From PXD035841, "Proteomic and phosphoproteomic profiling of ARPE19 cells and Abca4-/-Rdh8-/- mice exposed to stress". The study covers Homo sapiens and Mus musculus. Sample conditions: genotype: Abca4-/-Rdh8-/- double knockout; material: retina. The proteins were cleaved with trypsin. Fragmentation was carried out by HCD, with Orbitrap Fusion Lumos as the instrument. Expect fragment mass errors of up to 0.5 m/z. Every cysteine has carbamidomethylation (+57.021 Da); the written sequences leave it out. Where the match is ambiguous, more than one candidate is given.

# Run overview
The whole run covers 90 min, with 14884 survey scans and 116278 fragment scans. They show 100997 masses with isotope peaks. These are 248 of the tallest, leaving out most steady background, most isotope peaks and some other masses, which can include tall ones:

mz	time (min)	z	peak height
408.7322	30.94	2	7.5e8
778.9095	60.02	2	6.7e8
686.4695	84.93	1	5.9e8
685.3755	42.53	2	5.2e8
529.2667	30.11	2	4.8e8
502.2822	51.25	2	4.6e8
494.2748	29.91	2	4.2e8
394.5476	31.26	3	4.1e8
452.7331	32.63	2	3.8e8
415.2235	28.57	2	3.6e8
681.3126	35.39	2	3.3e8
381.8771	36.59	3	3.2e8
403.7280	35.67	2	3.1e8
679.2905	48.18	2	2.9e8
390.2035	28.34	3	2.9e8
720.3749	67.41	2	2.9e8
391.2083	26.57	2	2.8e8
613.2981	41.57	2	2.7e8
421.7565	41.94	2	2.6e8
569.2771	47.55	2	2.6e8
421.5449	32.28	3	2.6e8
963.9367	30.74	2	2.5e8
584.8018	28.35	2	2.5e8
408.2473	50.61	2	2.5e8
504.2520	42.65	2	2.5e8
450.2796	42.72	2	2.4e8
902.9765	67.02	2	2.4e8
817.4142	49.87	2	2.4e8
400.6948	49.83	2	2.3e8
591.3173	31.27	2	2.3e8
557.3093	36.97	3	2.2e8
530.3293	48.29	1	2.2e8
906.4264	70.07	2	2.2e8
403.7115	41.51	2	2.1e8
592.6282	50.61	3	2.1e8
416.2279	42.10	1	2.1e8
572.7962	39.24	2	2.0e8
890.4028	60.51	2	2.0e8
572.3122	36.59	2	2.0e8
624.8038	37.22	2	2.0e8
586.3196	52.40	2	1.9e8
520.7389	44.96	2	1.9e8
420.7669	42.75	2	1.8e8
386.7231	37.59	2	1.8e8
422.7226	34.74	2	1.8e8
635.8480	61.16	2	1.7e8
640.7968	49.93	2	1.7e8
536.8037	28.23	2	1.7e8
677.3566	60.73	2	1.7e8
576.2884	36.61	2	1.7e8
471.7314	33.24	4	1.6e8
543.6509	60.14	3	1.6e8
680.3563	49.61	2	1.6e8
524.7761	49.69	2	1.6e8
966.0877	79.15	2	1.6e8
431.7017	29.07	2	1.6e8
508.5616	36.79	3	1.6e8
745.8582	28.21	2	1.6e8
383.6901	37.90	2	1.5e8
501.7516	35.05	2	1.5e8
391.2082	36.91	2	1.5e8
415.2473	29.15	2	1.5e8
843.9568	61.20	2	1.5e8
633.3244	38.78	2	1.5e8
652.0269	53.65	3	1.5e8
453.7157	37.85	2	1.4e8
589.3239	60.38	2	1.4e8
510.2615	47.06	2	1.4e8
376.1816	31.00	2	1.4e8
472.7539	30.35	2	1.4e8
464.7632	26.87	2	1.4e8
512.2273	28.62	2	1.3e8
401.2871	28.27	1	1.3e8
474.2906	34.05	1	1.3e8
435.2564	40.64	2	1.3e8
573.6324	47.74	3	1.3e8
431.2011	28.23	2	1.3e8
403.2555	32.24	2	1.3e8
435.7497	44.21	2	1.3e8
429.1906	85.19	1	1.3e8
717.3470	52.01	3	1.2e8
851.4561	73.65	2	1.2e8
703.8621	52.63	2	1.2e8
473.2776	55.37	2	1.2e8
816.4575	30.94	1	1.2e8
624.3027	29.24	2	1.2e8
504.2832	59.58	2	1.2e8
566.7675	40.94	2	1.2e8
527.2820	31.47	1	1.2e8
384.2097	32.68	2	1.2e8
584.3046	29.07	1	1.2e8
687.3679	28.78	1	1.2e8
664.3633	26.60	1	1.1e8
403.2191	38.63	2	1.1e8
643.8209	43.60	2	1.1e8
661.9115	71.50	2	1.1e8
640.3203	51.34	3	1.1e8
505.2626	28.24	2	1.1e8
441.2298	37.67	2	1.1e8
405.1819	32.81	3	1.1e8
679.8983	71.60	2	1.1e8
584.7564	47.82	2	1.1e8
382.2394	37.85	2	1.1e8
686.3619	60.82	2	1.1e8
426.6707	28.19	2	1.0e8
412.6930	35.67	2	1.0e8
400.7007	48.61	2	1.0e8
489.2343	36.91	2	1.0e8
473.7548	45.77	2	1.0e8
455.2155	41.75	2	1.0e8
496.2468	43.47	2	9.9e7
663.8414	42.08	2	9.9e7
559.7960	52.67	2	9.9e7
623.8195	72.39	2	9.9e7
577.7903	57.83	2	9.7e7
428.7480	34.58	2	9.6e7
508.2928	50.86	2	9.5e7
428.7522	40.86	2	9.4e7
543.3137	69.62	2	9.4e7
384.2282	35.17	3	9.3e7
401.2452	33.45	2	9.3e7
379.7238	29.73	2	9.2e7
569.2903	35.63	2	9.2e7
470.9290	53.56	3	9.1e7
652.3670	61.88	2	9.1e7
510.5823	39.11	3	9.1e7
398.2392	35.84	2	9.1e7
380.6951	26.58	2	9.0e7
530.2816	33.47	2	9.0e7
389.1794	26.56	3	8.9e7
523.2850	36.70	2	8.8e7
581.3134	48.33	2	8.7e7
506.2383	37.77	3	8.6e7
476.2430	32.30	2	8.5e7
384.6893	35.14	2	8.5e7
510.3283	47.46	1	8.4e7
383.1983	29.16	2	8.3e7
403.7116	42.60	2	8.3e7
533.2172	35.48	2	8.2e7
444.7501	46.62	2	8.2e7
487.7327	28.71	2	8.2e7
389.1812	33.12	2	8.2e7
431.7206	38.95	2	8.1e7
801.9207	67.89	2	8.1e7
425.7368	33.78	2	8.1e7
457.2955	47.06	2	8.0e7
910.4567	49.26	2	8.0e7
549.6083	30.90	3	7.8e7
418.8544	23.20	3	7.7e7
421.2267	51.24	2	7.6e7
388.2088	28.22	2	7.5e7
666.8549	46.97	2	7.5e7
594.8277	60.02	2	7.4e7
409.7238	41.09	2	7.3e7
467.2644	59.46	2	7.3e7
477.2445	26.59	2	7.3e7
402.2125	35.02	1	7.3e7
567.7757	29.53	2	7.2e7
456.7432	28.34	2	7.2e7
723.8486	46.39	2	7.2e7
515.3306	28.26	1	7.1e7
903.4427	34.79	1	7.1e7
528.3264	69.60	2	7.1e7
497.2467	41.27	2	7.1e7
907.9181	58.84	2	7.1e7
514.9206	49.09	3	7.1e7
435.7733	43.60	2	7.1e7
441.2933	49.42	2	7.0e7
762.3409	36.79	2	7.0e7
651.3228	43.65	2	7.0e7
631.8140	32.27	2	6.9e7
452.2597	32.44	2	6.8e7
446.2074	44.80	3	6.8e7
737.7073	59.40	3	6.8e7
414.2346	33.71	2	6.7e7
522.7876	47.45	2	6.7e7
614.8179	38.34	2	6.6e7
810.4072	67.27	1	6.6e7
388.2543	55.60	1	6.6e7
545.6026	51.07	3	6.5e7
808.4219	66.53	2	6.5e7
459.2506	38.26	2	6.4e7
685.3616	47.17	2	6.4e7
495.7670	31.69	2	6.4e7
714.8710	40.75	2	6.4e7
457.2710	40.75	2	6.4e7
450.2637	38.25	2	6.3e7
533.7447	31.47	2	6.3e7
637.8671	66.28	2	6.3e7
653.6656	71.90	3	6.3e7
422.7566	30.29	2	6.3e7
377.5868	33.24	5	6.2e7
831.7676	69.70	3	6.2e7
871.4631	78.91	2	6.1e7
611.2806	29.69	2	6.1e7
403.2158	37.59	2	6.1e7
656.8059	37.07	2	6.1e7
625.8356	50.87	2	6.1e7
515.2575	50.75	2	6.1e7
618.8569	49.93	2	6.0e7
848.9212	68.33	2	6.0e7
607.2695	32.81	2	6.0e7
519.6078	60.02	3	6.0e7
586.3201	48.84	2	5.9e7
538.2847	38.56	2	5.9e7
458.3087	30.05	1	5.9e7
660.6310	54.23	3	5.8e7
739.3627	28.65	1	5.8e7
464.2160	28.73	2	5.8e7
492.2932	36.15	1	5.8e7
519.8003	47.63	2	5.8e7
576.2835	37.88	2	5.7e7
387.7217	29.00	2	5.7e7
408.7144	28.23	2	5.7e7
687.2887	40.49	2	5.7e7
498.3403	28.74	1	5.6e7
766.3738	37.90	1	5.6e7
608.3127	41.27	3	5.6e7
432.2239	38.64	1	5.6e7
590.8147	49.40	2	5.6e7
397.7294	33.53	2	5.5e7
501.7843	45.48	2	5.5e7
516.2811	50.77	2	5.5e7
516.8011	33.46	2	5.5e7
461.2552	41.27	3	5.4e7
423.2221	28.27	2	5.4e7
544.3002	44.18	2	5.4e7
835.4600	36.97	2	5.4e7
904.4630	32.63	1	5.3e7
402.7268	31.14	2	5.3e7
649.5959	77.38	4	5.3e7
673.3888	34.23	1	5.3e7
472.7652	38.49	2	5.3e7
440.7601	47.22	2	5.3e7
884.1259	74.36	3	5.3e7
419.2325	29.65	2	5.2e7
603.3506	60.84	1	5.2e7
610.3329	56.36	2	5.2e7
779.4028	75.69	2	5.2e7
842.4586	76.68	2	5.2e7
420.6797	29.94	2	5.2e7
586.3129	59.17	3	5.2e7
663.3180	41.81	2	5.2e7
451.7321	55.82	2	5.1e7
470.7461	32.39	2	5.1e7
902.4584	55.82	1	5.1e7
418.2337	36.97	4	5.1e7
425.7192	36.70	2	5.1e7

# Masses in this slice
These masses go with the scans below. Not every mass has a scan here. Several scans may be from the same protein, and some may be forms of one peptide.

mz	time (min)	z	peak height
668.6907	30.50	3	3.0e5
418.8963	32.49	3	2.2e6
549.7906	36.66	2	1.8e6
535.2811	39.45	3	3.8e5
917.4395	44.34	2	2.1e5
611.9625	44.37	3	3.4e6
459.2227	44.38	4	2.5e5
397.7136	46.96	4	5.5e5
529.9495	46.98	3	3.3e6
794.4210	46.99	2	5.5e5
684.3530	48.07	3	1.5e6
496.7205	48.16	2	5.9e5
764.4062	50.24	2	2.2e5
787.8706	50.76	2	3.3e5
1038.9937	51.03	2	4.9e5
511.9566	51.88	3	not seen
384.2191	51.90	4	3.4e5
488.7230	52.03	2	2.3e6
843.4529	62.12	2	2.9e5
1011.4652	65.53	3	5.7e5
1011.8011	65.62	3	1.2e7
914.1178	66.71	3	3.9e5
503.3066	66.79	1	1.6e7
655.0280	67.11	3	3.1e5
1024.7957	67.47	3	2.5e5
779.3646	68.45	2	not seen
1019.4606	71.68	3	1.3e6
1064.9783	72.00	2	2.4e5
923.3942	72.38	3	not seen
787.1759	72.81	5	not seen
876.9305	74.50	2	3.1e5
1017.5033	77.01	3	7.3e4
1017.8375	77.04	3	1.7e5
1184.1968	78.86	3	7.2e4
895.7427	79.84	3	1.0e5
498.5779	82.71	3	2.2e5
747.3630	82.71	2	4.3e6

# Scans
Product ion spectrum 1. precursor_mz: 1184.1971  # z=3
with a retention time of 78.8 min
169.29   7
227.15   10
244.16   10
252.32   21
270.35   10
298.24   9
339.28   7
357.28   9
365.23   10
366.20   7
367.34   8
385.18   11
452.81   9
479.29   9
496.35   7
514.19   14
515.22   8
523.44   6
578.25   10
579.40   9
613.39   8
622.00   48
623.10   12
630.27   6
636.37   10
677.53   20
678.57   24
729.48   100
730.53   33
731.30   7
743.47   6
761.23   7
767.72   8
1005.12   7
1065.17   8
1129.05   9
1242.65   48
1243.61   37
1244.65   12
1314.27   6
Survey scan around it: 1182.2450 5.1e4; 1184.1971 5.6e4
Matches:
#1 DSDSGDALCDLYVEPEASPATLPATEDPPCLSR at M+2 (tentative, 60%)
#2 something unlisted (tentative, 40%)
From: APC membrane recruitment protein 2 (Amer2, Q8CCJ4), if the peptide is right
Annotated peaks:
mz,ion
729.48,y6
1242.65,y11
622.00,y11^2
1243.61,y11 13C
730.53,y6 13C
678.57,y12^2
365.23,y6^2
244.16,y2-18
357.28,y3-18
761.23,b8
1005.12,y19^2
743.47,b8-18
630.27,b7-18

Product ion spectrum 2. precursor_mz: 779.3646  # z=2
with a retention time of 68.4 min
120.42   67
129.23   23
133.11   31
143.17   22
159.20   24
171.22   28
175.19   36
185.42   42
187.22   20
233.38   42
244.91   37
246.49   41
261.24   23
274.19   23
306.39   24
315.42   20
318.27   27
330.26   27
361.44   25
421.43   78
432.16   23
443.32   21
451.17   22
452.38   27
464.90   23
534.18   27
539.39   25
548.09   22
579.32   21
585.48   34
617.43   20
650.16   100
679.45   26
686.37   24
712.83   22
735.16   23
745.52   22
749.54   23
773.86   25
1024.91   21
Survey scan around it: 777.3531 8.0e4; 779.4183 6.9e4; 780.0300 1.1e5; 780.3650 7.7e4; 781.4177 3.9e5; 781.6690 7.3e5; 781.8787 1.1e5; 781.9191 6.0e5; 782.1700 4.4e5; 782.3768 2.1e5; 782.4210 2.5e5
Matches:
#1 FLCICDVAFAGER (firm, 99%)
From: Protein crumbs homolog 1 (Crb1, Q8VHS2)
Annotated peaks:
mz,ion
650.16,y6
421.43,b3
233.38,a2
175.19,y1
534.18,b4
432.16,y4
749.54,y7
261.24,b2
579.32,y5

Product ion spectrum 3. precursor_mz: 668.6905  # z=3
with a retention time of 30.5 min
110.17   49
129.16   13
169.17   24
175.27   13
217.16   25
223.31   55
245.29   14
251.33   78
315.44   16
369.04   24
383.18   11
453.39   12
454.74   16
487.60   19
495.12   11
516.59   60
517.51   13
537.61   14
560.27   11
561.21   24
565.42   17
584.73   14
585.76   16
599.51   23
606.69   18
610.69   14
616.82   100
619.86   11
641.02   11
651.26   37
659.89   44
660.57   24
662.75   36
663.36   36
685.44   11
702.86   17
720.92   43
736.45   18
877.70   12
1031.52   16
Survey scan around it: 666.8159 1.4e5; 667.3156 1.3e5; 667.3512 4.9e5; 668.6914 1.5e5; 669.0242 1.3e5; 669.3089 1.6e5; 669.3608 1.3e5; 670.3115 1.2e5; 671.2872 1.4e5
Matches:
#1 HLSNLPSSHPVVHQQPAR (firm, 99%)
From: APC membrane recruitment protein 2 (Amer2, Q8CCJ4)
Annotated peaks:
mz,ion
251.33,b2
516.59,y9^2
223.31,a2
110.17,immonium H
369.04,y6^2
599.51,y5
487.60,b9^2
736.45,y6
565.42,b5
1031.52,y9
585.76,b11^2 or y16^3
175.27,y1
453.39,y4-18
877.70,y16^2

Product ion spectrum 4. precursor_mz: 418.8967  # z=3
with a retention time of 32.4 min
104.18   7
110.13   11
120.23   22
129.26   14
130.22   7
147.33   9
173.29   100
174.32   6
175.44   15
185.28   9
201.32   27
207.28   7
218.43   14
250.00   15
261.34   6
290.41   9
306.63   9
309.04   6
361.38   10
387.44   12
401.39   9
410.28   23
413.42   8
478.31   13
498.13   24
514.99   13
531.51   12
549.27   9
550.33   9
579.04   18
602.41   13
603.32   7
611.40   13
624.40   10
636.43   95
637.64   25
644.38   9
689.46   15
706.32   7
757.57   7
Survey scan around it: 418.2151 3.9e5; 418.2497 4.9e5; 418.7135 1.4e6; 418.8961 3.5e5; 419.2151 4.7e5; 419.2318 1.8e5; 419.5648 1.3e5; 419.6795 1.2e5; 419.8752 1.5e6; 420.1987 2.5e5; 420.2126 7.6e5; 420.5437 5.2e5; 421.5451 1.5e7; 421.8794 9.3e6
Matches:
#1 RLCTILHADR (firm, 99%)
From: Rod cGMP-specific 3',5'-cyclic phosphodiesterase subunit beta (Pde6b, P23440)
Annotated peaks:
mz,ion
175.44,y1
250.00,y4^2
129.26,a1
611.40,y5
531.51,b4
110.13,immonium H
361.38,y3
306.63,y5^2
644.38,b5
290.41,y2
757.57,b6

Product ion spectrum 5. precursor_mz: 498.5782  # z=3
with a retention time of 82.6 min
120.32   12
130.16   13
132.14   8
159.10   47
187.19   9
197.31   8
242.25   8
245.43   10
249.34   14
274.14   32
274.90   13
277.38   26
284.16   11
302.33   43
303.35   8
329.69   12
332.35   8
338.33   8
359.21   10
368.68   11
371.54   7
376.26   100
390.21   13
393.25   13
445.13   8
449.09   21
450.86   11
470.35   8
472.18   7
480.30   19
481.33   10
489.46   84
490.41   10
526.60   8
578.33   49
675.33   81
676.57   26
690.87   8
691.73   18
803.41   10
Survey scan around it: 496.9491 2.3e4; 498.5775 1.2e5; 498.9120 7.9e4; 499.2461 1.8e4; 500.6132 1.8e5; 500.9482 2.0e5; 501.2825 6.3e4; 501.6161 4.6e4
Matches:
#1 DWFEIQWISNR (firm, 99%)
From: Peripherin-2 (Prph2, P15499)
Annotated peaks:
mz,ion
376.26,y3
489.46,y4
675.33,y5
578.33,b4
159.10,immonium W
302.33,b2
274.14,a2
449.09,b3
120.32,immonium F
284.16,b2-18
803.41,y6
490.41,y4 13C
245.43,y4^2
359.21,y3-17
338.33,y5^2

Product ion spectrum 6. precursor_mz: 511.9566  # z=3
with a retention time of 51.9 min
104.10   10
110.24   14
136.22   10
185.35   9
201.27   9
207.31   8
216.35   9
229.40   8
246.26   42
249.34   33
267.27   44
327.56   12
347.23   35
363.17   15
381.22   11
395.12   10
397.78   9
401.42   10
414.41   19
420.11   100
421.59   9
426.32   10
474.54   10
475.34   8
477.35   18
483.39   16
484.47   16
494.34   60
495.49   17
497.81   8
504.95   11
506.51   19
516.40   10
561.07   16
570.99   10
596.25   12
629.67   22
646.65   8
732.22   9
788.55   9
Matches:
#1 LYHLGIPSHDLLR (good, 90%)
#2 LYHLGLPSHDLLR (speculative, 10%)
From: Sterile alpha motif domain-containing protein 11 (Samd11, Q1RNF8)
Annotated peaks, assuming the first:
mz,ion
420.11,y11^3
249.34,a2
629.67,y11^2
561.07,y10^2
110.24,immonium H
474.54,y12^3
516.40,y4
136.22,immonium Y
401.42,y3
397.78,b7^2
201.27,y3^2

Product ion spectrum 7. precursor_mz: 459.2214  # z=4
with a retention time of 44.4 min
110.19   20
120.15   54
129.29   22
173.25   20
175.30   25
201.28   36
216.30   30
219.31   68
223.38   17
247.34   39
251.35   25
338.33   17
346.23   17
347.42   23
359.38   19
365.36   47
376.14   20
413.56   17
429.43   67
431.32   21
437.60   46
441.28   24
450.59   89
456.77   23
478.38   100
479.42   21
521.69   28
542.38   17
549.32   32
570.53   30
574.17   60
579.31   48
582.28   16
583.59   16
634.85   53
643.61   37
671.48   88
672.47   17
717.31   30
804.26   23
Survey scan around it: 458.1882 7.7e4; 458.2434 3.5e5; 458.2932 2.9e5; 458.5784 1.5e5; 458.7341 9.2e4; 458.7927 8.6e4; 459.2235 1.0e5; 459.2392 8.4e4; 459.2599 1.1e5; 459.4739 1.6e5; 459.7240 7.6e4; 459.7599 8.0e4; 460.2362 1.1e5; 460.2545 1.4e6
Matches:
#1 HLNLAENSSYMHVYR (firm, 99%)
From: Protein kinase C and casein kinase substrate in neurons protein 1 (Pacsin1, Q61644)
Annotated peaks:
mz,ion
478.38,b4 or y7^2
219.31,y3^2
429.43,y10^3
574.17,y4
365.36,b3
437.60,y3
643.61,y10^2
549.32,b5
251.35,b2
175.30,y1
347.42,b3-18
431.32,b8-18^2
110.19,immonium H
223.38,a2
338.33,y2

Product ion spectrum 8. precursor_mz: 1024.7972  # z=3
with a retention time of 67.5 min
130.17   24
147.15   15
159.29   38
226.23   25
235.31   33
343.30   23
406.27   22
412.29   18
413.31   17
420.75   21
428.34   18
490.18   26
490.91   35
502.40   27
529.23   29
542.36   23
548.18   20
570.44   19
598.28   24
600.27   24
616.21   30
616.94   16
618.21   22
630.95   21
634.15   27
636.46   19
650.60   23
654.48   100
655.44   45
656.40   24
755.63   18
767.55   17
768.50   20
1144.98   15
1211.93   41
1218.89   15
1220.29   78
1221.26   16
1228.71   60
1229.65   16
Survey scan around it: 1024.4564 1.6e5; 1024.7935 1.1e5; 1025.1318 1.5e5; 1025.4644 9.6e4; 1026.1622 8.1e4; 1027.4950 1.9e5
Matches:
#1 STSGPGM[Oxidation]PMNWPQFEEWNPDLPHTTAK at M+1 (speculative, 30%)
#2 STSGPGM[Oxidation]PMN[Deamidated]WPQFEEWNPDLPHTTAK (speculative, 10%)
#3 STSGPGM[Oxidation]PMNWPQFEEWN[Deamidated]PDLPHTTAK (speculative, 10%)
#4 something unlisted (tentative, 50%)
From: Protein kinase C and casein kinase substrate in neurons protein 1 (Pacsin1, Q61644), if the peptide is right
Annotated peaks, assuming the first:
mz,ion
654.48,y6
655.44,y6 13C
159.29,immonium W
616.21,b7-18
634.15,b7
490.18,y9^2
130.17,y1-17
636.46,y6-18
412.29,b5-18
767.55,y7
147.15,y1

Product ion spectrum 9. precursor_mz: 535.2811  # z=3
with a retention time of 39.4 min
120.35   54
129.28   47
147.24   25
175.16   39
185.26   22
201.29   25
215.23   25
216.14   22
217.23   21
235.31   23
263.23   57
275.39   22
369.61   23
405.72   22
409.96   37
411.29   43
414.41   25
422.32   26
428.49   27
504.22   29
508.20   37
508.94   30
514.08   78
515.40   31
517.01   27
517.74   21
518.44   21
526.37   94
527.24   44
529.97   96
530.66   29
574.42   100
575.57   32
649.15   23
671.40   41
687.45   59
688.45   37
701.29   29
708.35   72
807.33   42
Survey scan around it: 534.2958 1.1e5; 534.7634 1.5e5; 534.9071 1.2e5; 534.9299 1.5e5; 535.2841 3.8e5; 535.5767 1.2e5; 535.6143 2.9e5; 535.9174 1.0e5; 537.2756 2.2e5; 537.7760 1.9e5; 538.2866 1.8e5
Matches:
#1 KDIAQDM[Oxidation]VLYHVR (firm, 99%)
From: Rod cGMP-specific 3',5'-cyclic phosphodiesterase subunit beta (Pde6b, P23440)
Annotated peaks:
mz,ion
574.42,y4
687.45,y5
263.23,y6^3
411.29,y3
671.40,b6
175.16,y1
409.96,b7^2
575.57,y4 13C

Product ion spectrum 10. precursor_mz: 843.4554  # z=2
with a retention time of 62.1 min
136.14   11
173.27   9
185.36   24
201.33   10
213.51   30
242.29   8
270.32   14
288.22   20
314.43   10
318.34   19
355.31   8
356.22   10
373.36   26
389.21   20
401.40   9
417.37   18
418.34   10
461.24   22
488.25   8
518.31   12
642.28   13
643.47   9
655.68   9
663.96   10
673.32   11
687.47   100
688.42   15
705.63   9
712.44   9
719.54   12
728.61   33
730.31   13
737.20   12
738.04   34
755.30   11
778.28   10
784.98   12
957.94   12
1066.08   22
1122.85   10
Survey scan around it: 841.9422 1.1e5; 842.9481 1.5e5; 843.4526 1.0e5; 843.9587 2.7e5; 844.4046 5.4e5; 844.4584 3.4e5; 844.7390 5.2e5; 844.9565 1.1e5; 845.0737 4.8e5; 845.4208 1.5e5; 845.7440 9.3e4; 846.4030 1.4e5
Matches:
#1 ITEATSNDVLPVLTGR (tentative, 60%)
#2 something unlisted (tentative, 40%)
From: Type II inositol 3,4-bisphosphate 4-phosphatase (Inpp4b, Q6P1Y8), if the peptide is right
Annotated peaks:
mz,ion
642.28,y6
755.30,y7
488.25,a5

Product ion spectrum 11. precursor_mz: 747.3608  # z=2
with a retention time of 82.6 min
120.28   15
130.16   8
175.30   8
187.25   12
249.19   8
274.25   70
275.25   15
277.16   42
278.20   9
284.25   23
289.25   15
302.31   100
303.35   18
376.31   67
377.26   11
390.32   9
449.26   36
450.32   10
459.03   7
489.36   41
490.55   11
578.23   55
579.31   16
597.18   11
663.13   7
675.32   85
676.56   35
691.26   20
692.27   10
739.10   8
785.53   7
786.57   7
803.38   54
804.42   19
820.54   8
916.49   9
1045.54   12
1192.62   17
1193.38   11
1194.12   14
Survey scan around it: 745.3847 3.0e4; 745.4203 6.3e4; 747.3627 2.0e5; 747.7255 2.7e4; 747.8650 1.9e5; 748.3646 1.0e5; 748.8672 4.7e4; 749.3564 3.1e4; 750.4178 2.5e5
Same neutral mass as scan 5, at another charge and at about the same time. Shared peaks include scan 5's b2, b3, b4, y3, y4, y5 and y6.
Matches:
#1 DWFEIQWISNR (firm, 99%)
From: Peripherin-2 (Prph2, P15499)
Annotated peaks:
mz,ion
302.31,b2
675.32,y5
274.25,a2
376.31,y3
578.23,b4
803.38,y6
489.36,y4
449.26,b3
284.25,b2-18
691.26,b5
804.42,y6 13C
1192.62,y9
579.31,b4 13C
120.28,immonium F
289.25,y2
1045.54,y8
597.18,y9^2
377.26,y3 13C
490.55,y4 13C
450.32,b3 13C
692.27,b5 13C
916.49,y7
175.30,y1
785.53,y6-18
459.03,y7^2
663.13,a5

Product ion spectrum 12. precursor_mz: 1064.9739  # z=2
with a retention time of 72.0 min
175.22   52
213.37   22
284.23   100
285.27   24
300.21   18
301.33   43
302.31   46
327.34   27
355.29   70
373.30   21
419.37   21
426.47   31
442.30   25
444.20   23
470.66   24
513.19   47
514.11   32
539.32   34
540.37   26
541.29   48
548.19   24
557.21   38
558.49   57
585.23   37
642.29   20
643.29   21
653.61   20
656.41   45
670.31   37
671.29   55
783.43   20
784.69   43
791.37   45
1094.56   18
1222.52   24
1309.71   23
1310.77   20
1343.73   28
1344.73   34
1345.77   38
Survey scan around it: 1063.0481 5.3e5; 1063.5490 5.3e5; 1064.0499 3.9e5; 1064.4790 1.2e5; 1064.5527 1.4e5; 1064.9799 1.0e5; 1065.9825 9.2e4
Matches:
#1 APDAWDYSQGFVNEEMIR at M+1 (good, 85%)
#2 something unlisted (speculative, 15%)
From: NADH-cytochrome b5 reductase 3 (Cyb5r3, Q9DCN2)
Annotated peaks:
mz,ion
284.23,b3
355.29,b4
175.22,y1
541.29,b5
791.37,y6
656.41,b6
327.34,a4
548.19,y9^2 or y4
1222.52,y10
1309.71,y11
419.37,y3
1310.77,y11 13C
1094.56,y9

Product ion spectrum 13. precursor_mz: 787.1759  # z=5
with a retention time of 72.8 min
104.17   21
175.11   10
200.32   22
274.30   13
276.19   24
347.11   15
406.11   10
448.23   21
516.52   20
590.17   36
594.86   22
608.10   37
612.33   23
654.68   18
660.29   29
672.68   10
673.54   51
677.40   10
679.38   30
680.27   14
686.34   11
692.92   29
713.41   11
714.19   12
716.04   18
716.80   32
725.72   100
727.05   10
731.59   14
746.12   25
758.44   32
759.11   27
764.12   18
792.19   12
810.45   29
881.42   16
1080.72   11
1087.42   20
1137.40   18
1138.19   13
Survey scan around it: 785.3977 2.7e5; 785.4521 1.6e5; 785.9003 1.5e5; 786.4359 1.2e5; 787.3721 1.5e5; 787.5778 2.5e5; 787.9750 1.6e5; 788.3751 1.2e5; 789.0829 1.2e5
Matches:
#1 IRDEDKESTFGYVHGVSGPVVTACDMAGAAMYELVR at M+1 (tentative, 40%)
#2 something unlisted (tentative, 60%)
From: V-type proton ATPase catalytic subunit A (Atp6v1a, P50516), if the peptide is right
Annotated peaks:
mz,ion
725.72,b20^3
758.44,b21^3
679.38,y5
660.29,b18^3
810.45,y6
612.33,b5-17
104.17,immonium M
516.52,y4
1087.42,b20^2
1137.40,b21^2
881.42,y7
680.27,y5 13C
274.30,y2
1080.72,y10
175.11,y1

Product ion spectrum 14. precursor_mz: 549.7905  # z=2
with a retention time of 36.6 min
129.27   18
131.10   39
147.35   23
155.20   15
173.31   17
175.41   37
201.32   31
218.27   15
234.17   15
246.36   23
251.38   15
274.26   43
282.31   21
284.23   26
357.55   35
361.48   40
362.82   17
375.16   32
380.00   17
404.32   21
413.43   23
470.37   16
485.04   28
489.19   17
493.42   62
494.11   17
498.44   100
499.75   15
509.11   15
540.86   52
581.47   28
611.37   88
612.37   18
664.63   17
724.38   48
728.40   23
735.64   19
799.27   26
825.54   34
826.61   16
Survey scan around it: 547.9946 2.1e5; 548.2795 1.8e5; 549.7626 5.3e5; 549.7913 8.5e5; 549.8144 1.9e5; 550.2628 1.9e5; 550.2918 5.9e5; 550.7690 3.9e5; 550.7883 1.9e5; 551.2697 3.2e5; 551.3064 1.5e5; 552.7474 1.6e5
Compared with scan 4, the neutral mass is about 156.10 Da lighter. Recurring here: that scan's y1, y3 and y5. Shifted by that mass: scan 4's b4 to 375.16 (b3 here).
Matches:
#1 LCTILHADR (firm, 99%)
From: Rod cGMP-specific 3',5'-cyclic phosphodiesterase subunit beta (Pde6b, P23440)
Annotated peaks:
mz,ion
498.44,y4
611.37,y5
493.42,y8^2
540.86,parent-18^2
724.38,y6
274.26,b2
361.48,y3
175.41,y1
825.54,y7
375.16,b3
413.43,y7^2
246.36,a2
612.37,y5 13C
362.82,y6^2
826.61,y7 13C
470.37,b4-18

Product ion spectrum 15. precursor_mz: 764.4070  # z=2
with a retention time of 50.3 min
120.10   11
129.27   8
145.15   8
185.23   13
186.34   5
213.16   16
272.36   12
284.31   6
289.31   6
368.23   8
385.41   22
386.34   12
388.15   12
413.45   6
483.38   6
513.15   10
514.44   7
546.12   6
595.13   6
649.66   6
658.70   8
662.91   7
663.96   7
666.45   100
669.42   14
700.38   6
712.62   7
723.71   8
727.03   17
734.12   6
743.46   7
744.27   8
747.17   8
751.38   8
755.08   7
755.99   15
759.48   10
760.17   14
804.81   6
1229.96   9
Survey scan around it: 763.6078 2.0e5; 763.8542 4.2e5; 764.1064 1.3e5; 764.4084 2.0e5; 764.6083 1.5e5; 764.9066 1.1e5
Matches:
#1 VLAESETEGVGAIPR (firm, 99%)
From: G-protein coupled receptor 179 (Gpr179, E9PY61)
Annotated peaks:
mz,ion
385.41,y3
213.16,b2
669.42,y7
185.23,a2
272.36,y2
513.15,y5
368.23,y3-17
413.45,b4
284.31,b3

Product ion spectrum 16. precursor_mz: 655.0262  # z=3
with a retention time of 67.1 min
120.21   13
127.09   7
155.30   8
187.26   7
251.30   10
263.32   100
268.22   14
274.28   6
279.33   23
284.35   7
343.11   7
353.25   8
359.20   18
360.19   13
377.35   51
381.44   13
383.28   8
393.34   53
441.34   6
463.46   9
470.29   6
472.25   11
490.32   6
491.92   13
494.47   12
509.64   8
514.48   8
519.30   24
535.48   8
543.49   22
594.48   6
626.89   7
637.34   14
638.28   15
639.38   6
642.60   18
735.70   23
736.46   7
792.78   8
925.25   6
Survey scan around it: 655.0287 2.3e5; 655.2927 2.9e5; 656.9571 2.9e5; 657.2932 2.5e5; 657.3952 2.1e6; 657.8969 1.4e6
Matches:
#1 GPLLIWTISGPDSGVSVHK (firm, 99%)
From: WD repeat domain 17 (Wdr17, E9Q271)
Annotated peaks:
mz,ion
735.70,y14^2
642.60,y13^2
268.22,b3
381.44,b4
494.47,b5
463.46,y9^2
155.30,b2
383.28,y3
535.48,y11^2
127.09,a2
284.35,y2
470.29,y4

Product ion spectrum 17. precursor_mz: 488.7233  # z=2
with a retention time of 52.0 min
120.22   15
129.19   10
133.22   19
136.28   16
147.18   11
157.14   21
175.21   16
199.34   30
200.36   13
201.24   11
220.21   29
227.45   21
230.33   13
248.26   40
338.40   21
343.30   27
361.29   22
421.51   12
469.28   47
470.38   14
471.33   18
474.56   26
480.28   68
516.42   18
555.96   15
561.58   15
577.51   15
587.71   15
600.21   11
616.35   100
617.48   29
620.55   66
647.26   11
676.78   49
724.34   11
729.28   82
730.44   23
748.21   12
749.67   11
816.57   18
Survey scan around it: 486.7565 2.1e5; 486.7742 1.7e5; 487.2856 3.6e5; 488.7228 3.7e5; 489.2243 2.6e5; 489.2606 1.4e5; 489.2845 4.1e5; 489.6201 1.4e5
Matches:
#1 CSLFMYR (firm, 99%)
From: Rod cGMP-specific 3',5'-cyclic phosphodiesterase subunit beta (Pde6b, P23440)
Annotated peaks:
mz,ion
616.35,y4
729.28,y5
469.28,y3
248.26,b2
617.48,y4 13C
220.21,a2
343.30,b3-18
730.44,y5 13C
361.29,b3
338.40,y2
157.14,y1-18
133.22,a1
816.57,y6
136.28,immonium Y
175.21,y1
120.22,immonium F
470.38,y3 13C

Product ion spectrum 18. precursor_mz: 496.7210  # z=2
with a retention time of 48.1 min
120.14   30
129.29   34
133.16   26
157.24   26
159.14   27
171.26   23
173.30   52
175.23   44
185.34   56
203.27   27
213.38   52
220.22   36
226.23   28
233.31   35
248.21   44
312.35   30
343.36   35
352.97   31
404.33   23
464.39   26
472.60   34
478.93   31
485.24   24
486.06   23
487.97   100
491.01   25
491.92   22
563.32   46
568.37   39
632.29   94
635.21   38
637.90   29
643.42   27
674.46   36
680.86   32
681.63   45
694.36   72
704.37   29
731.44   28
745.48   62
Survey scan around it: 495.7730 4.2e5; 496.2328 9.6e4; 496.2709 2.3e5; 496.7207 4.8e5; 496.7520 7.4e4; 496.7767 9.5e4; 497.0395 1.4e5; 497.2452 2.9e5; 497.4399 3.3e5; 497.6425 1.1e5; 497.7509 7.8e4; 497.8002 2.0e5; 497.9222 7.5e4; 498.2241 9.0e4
Compared with scan 17, this peptide measures about 16.00 Da heavier. The peaks in common include that scan's b2 and y1. Moved by the same mass: that scan's y3 to 485.24, y4 to 632.29, y5 to 745.48.
Matches:
#1 CSLFM[Oxidation]YR (good, 95%)
From: Rod cGMP-specific 3',5'-cyclic phosphodiesterase subunit beta (Pde6b, P23440)
Annotated peaks:
mz,ion
487.97,parent-18^2
632.29,y4
745.48,y5
248.21,b2
175.23,y1
220.22,a2
120.14,immonium F
157.24,y1-18
133.16,a1
485.24,y3

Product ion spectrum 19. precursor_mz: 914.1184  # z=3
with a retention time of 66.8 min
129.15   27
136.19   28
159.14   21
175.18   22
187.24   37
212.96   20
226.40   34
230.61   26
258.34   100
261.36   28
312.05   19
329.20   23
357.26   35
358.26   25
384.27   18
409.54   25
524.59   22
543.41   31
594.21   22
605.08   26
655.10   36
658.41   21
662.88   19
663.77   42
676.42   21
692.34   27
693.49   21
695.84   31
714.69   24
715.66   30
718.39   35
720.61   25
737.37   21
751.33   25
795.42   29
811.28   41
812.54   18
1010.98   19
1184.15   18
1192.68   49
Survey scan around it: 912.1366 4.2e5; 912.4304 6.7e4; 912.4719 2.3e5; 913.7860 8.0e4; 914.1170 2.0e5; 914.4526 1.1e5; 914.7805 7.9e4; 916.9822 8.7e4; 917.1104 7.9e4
Matches:
#1 AWVWNTHADFADECPKPELLAIR at M+1 (tentative, 45%)
#2 AWVWN[Deamidated]THADFADECPKPELLAIR (speculative, 30%)
#3 something unlisted (speculative, 25%)
From: Ran-specific GTPase-activating protein (Ranbp1, P34022), if the peptide is right
Annotated peaks, assuming the first:
mz,ion
258.34,b2
663.77,y11^2
811.28,y7
357.26,b3
543.41,b4
795.42,y20^3
714.69,y6
329.20,a3 or b5^2
175.18,y1
676.42,b17^3
159.14,immonium W

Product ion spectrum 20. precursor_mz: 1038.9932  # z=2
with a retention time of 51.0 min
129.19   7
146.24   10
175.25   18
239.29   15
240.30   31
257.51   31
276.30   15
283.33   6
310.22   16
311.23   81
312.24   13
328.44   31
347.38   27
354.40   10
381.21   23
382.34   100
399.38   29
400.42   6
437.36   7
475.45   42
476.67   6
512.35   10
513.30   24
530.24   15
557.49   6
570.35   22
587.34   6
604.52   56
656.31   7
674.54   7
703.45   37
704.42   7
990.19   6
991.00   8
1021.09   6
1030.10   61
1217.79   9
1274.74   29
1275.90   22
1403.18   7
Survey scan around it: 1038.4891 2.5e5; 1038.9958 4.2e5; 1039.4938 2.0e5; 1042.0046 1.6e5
Matches:
#1 QQAAMGSQGNLSAEVEQATR at M+1 (good, 90%)
From: V-type proton ATPase subunit G 2 (Atp6v1g2, Q9WTT4)
Annotated peaks:
mz,ion
382.34,b4-17
311.23,b3-17
604.52,y5
475.45,y4
703.45,y6
257.51,b2
328.44,b3
240.30,b2-17
399.38,b4
1274.74,y12
347.38,y3
513.30,b5-17
381.21,b4-18
570.35,b6-17
1275.90,y12 13C
175.25,y1
310.22,b3-18
239.29,b2-18
276.30,y2
530.24,b5
512.35,b5-18
1217.79,y11
674.54,b7
704.42,y6 13C
656.31,b7-18
587.34,b6
400.42,b4 13C

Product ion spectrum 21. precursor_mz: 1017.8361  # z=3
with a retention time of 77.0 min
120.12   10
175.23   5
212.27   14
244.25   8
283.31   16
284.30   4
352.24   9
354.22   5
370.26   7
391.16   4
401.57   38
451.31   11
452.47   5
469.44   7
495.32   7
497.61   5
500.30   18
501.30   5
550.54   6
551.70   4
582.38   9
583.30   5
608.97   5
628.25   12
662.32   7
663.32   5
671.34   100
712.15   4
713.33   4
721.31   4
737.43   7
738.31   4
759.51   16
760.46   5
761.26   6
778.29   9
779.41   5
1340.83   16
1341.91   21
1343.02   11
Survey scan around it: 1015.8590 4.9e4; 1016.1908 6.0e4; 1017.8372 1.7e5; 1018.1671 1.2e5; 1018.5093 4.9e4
Matches:
#1 VAPPNADLEQEFQDGVPNASVIMQVPER at M+1 (fair, 75%)
#2 VAPPNADLEQEFQDGVPN[Deamidated]ASVIMQVPER (speculative, 5%)
#3 something unlisted (speculative, 20%)
From: Mitochondrial fission factor (Mff, Q6PCP5), if the peptide is right
Annotated peaks, assuming the first:
mz,ion
671.34,y12^2
401.57,y3
500.30,y4
759.51,y6
1340.83,y12
628.25,y5
451.31,a5
120.12,immonium F
778.29,b14^2 or b8
550.54,b6
501.30,y4 13C
175.23,y1

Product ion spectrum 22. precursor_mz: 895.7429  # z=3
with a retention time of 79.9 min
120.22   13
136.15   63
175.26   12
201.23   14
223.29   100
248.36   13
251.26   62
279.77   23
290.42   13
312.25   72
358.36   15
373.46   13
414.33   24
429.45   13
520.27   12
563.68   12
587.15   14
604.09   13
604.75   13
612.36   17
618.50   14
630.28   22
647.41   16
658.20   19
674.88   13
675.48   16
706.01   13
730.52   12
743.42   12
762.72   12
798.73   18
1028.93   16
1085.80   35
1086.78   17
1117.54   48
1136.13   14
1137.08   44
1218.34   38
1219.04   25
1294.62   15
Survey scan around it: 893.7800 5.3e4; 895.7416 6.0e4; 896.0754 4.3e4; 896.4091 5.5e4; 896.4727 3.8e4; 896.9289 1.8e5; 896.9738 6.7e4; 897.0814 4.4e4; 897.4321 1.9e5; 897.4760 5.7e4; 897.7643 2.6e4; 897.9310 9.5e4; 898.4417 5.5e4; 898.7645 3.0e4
Matches:
#1 SYYTDLEAFAMVTAGLCHDIDHR (good, 90%)
From: Rod cGMP-specific 3',5'-cyclic phosphodiesterase subunit beta (Pde6b, P23440)
Annotated peaks:
mz,ion
223.29,a2
312.25,y2
136.15,immonium Y
251.26,b2
1218.34,y21^2
1085.80,y19^2
414.33,b3
630.28,b5
798.73,y14^2
612.36,b5-18
1028.93,y18^2
1294.62,y11
120.22,immonium F
762.72,y13^2
743.42,b6
175.26,y1

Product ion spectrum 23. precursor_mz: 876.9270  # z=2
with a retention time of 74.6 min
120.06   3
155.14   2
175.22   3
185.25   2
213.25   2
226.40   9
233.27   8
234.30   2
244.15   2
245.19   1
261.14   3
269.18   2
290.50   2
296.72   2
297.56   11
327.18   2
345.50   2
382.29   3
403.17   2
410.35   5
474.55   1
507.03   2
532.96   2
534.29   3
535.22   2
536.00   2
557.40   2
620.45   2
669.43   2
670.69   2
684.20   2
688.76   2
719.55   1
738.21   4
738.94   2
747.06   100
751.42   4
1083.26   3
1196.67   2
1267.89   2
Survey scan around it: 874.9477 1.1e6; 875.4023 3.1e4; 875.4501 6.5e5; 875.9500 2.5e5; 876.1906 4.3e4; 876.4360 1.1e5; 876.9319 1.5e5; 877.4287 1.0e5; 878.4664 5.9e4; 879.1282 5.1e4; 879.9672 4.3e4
Matches:
#1 FIPGAALN[Deamidated]SMTDMLDR (tentative, 55%)
#2 something unlisted (tentative, 45%)
From: Isoleucine--tRNA ligase, mitochondrial (Iars2, Q8BIJ6), if the peptide is right
Annotated peaks:
mz,ion
747.06,y14^2
233.27,a2
175.22,y1
1083.26,y9
261.14,b2
534.29,y4
403.17,y3
244.15,b2-17
1196.67,y10

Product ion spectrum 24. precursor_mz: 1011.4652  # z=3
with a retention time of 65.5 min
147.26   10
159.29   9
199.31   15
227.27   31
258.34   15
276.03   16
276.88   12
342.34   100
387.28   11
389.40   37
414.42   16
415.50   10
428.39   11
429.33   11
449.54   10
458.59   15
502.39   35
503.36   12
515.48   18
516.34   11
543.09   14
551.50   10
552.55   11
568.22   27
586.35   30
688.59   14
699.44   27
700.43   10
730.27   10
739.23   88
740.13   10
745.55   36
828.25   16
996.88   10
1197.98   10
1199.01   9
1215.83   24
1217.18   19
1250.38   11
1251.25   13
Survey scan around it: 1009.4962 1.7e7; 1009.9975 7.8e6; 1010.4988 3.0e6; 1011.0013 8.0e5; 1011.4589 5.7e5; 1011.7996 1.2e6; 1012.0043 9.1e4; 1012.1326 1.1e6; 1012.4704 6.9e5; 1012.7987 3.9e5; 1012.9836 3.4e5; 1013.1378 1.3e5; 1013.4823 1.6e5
Matches:
#1 YLHTALESVSNPEDPECESEGWLLEK (firm, 99%)
From: Peripherin-2 (Prph2, P15499)
Annotated peaks:
mz,ion
739.23,y12^2
389.40,y3
745.55,y6
502.39,y4
586.35,b5
699.44,b6
515.48,b4
276.03,y2
414.42,b3
258.34,b4^2 or y2-18
458.59,b8^2
688.59,y5
503.36,y4 13C
700.43,b6 13C
147.26,y1
551.50,b10^2
159.29,immonium W

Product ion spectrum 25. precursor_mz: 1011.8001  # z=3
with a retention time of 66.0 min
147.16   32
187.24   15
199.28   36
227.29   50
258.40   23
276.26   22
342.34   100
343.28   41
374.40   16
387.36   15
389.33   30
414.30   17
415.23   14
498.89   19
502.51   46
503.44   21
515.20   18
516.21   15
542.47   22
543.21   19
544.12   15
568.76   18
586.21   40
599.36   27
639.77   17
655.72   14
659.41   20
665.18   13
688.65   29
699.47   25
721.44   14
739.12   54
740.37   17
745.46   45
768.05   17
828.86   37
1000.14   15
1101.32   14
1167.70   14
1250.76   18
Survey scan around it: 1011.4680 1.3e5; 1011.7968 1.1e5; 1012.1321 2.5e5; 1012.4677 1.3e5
Matches:
#1 YLHTALESVSNPEDPECESEGWLLEK at M+1 (good, 85%)
#2 something unlisted (speculative, 15%)
From: Peripherin-2 (Prph2, P15499)
Annotated peaks:
mz,ion
739.12,y12^2
502.51,y4
745.46,y6
586.21,b5
147.16,y1
389.33,y3
688.65,y5
699.47,b6
258.40,b4^2
276.26,y2
1250.76,y10
515.20,b4
414.30,b3
1167.70,y20^2
721.44,b13^2

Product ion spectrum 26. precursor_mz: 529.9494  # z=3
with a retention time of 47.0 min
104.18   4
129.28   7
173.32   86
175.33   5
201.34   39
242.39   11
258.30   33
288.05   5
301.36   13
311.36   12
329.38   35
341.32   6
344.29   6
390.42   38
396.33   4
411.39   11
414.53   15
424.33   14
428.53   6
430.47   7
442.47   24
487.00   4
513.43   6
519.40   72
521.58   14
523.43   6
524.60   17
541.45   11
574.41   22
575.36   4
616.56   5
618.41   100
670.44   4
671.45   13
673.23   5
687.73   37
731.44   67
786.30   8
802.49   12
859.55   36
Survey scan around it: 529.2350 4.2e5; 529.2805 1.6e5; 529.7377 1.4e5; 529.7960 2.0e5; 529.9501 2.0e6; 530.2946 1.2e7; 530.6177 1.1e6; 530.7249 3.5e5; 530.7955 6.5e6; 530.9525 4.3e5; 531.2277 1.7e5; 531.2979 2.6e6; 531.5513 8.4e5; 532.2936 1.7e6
Relative to scan 9, this peptide measures about 16.00 Da lighter. The peaks in common include scan 9's b6, y1 and y4.
Matches:
#1 KDIAQDMVLYHVR (firm, 99%)
From: Rod cGMP-specific 3',5'-cyclic phosphodiesterase subunit beta (Pde6b, P23440)
Annotated peaks:
mz,ion
329.38,a3
442.47,b8-18^2
574.41,y4
671.45,b6
802.49,b7
428.53,b4
344.29,y5^2
616.56,y10^2
673.23,y11^2
175.33,y1
575.36,y4 13C
670.44,y5-17
104.18,immonium M

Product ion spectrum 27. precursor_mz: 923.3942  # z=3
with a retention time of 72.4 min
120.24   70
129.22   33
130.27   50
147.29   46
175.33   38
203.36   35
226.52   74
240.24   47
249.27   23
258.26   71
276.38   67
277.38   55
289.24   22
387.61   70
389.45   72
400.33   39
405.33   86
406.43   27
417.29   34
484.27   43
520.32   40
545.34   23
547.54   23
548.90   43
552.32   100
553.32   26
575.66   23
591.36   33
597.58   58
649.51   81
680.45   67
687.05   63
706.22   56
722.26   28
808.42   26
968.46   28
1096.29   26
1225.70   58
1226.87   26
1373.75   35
Matches:
#1 TTPQYMEGMEQVFEQCQQFEEK at M+1 (fair, 80%)
#2 TTPQYMEGMEQ[Deamidated]VFEQCQQFEEK (speculative, 5%)
#3 something unlisted (speculative, 15%)
From: Protein kinase C and casein kinase substrate in neurons protein 1 (Pacsin1, Q61644)
Annotated peaks, assuming the first:
mz,ion
552.32,y4
405.33,y3
120.24,immonium F
276.38,y2
680.45,y5
687.05,y10^2
1225.70,y9
147.29,y1
548.90,y8^2
175.33,a2
203.36,b2 or y3^2
129.22,y1-18
591.36,b5
968.46,y7
406.43,y3 13C
1226.87,y9 13C
808.42,y6
553.32,y4 13C

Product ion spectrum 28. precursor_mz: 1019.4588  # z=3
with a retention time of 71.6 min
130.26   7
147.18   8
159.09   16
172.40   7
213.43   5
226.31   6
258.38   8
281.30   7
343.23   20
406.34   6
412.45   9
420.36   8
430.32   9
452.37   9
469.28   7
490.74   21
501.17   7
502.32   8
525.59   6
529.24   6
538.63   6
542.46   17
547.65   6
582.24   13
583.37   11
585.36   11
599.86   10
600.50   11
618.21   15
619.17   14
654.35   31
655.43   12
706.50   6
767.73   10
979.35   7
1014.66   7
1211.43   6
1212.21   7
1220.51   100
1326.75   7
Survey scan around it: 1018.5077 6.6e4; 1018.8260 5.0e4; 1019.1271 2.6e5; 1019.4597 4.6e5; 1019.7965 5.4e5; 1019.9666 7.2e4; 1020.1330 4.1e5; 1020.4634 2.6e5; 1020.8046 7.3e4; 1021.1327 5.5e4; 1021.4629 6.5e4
Matches:
#1 STSGPGMPMNWPQFEEWN[Deamidated]PDLPHTTAK (tentative, 40%)
#2 STSGPGMPMN[Deamidated]WPQFEEWNPDLPHTTAK (speculative, 30%)
#3 STSGPGMPMNWPQ[Deamidated]FEEWNPDLPHTTAK (speculative, 15%)
#4 something unlisted (speculative, 15%)
From: Protein kinase C and casein kinase substrate in neurons protein 1 (Pacsin1, Q61644)
Annotated peaks, assuming the first:
mz,ion
1220.51,y20^2
654.35,y6
490.74,y9^2
159.09,immonium W
618.21,b7
655.43,y6 13C
600.50,b7-18
767.73,y7
430.32,b5
412.45,b5-18
258.38,b3-18
147.18,y1
420.36,y4
130.26,y1-17
979.35,y9
469.28,b6-18

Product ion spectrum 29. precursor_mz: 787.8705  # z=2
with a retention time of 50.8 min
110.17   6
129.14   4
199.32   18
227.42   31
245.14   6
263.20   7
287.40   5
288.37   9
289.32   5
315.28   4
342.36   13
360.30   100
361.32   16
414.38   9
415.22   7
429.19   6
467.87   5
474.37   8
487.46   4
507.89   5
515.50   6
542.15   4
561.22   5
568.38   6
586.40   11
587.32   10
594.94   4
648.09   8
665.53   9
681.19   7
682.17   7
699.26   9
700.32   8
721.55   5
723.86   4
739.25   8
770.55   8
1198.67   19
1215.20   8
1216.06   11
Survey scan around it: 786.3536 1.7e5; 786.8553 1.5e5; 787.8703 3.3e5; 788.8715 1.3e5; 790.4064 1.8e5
Against scan 24, the neutral mass is about 1457.65 Da lighter. Shared peaks include scan 24's b3, b4, b5 and b6.
Matches:
#1 YLHTALESVSNPED (firm, 99%)
From: Peripherin-2 (Prph2, P15499)
Annotated peaks:
mz,ion
360.30,y3
1198.67,b11-17
361.32,y3 13C
342.36,y3-18
586.40,b5
699.26,b6
414.38,b3
474.37,y4
263.20,y2
110.17,immonium H
245.14,y2-18
515.50,b4
568.38,b5-18
561.22,y5
721.55,b13^2
507.89,b9^2
487.46,a4

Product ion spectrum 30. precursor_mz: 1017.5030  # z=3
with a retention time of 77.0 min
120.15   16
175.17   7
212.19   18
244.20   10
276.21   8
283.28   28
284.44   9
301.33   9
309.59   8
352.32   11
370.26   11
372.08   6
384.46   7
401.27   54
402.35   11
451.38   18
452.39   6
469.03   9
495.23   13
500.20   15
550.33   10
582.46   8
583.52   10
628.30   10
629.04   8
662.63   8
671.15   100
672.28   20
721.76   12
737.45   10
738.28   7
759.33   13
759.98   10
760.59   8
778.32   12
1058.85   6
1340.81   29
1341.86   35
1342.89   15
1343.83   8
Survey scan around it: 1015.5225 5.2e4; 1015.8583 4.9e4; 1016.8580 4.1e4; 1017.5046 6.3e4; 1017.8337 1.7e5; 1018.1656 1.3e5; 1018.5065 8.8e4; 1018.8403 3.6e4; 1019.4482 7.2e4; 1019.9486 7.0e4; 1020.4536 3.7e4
Matches:
#1 VAPPNADLEQEFQDGVPNASVIMQVPER (good, 90%)
From: Mitochondrial fission factor (Mff, Q6PCP5)
Annotated peaks:
mz,ion
671.15,y12^2
401.27,y3
1340.81,y12
120.15,immonium F
500.20,y4
759.33,y6
778.32,b8
402.35,y3 13C
550.33,b6
628.30,y5
175.17,y1

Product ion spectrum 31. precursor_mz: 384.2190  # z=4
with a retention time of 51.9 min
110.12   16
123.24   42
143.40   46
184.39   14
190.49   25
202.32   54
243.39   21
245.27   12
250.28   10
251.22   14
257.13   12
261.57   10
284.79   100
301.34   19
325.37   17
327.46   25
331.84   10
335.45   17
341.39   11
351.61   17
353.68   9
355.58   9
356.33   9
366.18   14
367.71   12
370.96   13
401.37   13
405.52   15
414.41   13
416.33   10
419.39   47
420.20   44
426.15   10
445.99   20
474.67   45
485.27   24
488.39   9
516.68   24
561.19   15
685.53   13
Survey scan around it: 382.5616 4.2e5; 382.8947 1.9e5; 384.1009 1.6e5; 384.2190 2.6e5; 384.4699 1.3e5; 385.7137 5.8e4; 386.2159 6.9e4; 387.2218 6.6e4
The same neutral mass as scan 6, in a different charge state and at about the same time. Recurring here: scan 6's y3, y10^2 and y12^3.
Matches:
#1 LYHLGIPSHDLLR (good, 90%)
#2 LYHLGLPSHDLLR (speculative, 10%)
From: Sterile alpha motif domain-containing protein 11 (Samd11, Q1RNF8)
Annotated peaks, assuming the first:
mz,ion
419.39,y7^2
474.67,y12^3
110.12,immonium H
561.19,y10^2
370.96,y6^2
401.37,y3

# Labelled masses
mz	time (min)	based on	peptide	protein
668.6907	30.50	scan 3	HLSNLPSSHPVVHQQPAR	Amer2
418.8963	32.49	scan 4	RLCTILHADR	Pde6b
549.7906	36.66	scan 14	LCTILHADR	Pde6b
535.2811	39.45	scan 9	KDIAQDM[Oxidation]VLYHVR	Pde6b
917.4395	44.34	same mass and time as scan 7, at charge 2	HLNLAENSSYMHVYR	Pacsin1
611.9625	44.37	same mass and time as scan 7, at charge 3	HLNLAENSSYMHVYR	Pacsin1
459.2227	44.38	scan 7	HLNLAENSSYMHVYR	Pacsin1
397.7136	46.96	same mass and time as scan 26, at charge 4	KDIAQDMVLYHVR	Pde6b
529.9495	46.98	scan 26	KDIAQDMVLYHVR	Pde6b
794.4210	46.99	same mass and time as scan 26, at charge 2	KDIAQDMVLYHVR	Pde6b
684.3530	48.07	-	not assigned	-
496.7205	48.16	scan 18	CSLFM[Oxidation]YR	Pde6b
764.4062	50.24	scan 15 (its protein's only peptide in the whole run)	VLAESETEGVGAIPR	Gpr179 (rests on one peptide)
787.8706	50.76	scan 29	YLHTALESVSNPED	Prph2
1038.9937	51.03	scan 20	QQAAMGSQGNLSAEVEQATR at M+1	Atp6v1g2
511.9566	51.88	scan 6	LYHLGIPSHDLLR	Samd11
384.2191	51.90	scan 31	LYHLGIPSHDLLR	Samd11
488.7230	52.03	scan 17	CSLFMYR	Pde6b
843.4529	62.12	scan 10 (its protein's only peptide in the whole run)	ITEATSNDVLPVLTGR (uncertain)	Inpp4b, if the peptide is right (rests on one peptide)
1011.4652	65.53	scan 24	YLHTALESVSNPEDPECESEGWLLEK	Prph2
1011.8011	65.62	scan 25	YLHTALESVSNPEDPECESEGWLLEK at M+1	Prph2
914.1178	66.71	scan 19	AWVWNTHADFADECPKPELLAIR at M+1 (only a guess)	Ranbp1, if the peptide is right
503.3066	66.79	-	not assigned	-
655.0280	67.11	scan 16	GPLLIWTISGPDSGVSVHK	Wdr17
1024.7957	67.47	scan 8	STSGPGM[Oxidation]PMNWPQFEEWNPDLPHTTAK at M+1 (only a guess)	Pacsin1, if the peptide is right
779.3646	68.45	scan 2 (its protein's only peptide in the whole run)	FLCICDVAFAGER	Crb1 (rests on one peptide)
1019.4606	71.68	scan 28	STSGPGMPMNWPQFEEWN[Deamidated]PDLPHTTAK (site uncertain)	Pacsin1
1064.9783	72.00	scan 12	APDAWDYSQGFVNEEMIR at M+1	Cyb5r3
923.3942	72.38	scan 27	TTPQYMEGMEQVFEQCQQFEEK at M+1 (modification uncertain)	Pacsin1
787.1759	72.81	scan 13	IRDEDKESTFGYVHGVSGPVVTACDMAGAAMYELVR at M+1 (only a guess)	Atp6v1a, if the peptide is right
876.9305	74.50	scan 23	FIPGAALN[Deamidated]SMTDMLDR (uncertain)	Iars2, if the peptide is right
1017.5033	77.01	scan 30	VAPPNADLEQEFQDGVPNASVIMQVPER	Mff
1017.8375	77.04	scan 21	VAPPNADLEQEFQDGVPNASVIMQVPER at M+1 (uncertain)	Mff, if the peptide is right
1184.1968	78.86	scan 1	DSDSGDALCDLYVEPEASPATLPATEDPPCLSR at M+2 (uncertain)	Amer2, if the peptide is right
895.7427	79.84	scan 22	SYYTDLEAFAMVTAGLCHDIDHR	Pde6b
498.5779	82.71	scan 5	DWFEIQWISNR	Prph2
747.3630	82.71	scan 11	DWFEIQWISNR	Prph2

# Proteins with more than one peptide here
- Scans 4, 9, 14, 17, 18, 22 and 26: 5 peptides of Rod cGMP-specific 3',5'-cyclic phosphodiesterase subunit beta (Pde6b, P23440). These scans cover residues 82-98, 445-457 and 580-602 of its 856 residues.
- Scans 5, 11, 24, 25 and 29: 3 peptides of Peripherin-2 (Prph2, P15499). These scans cover residues 173-183 and 285-310 of its 346 residues.
- Scans 7, 27 and 28: 3 peptides of Protein kinase C and casein kinase substrate in neurons protein 1 (Pacsin1, Q61644). These scans cover residues 216-237, 252-266 and 286-312 of its 441 residues. Scan 8 may belong here too.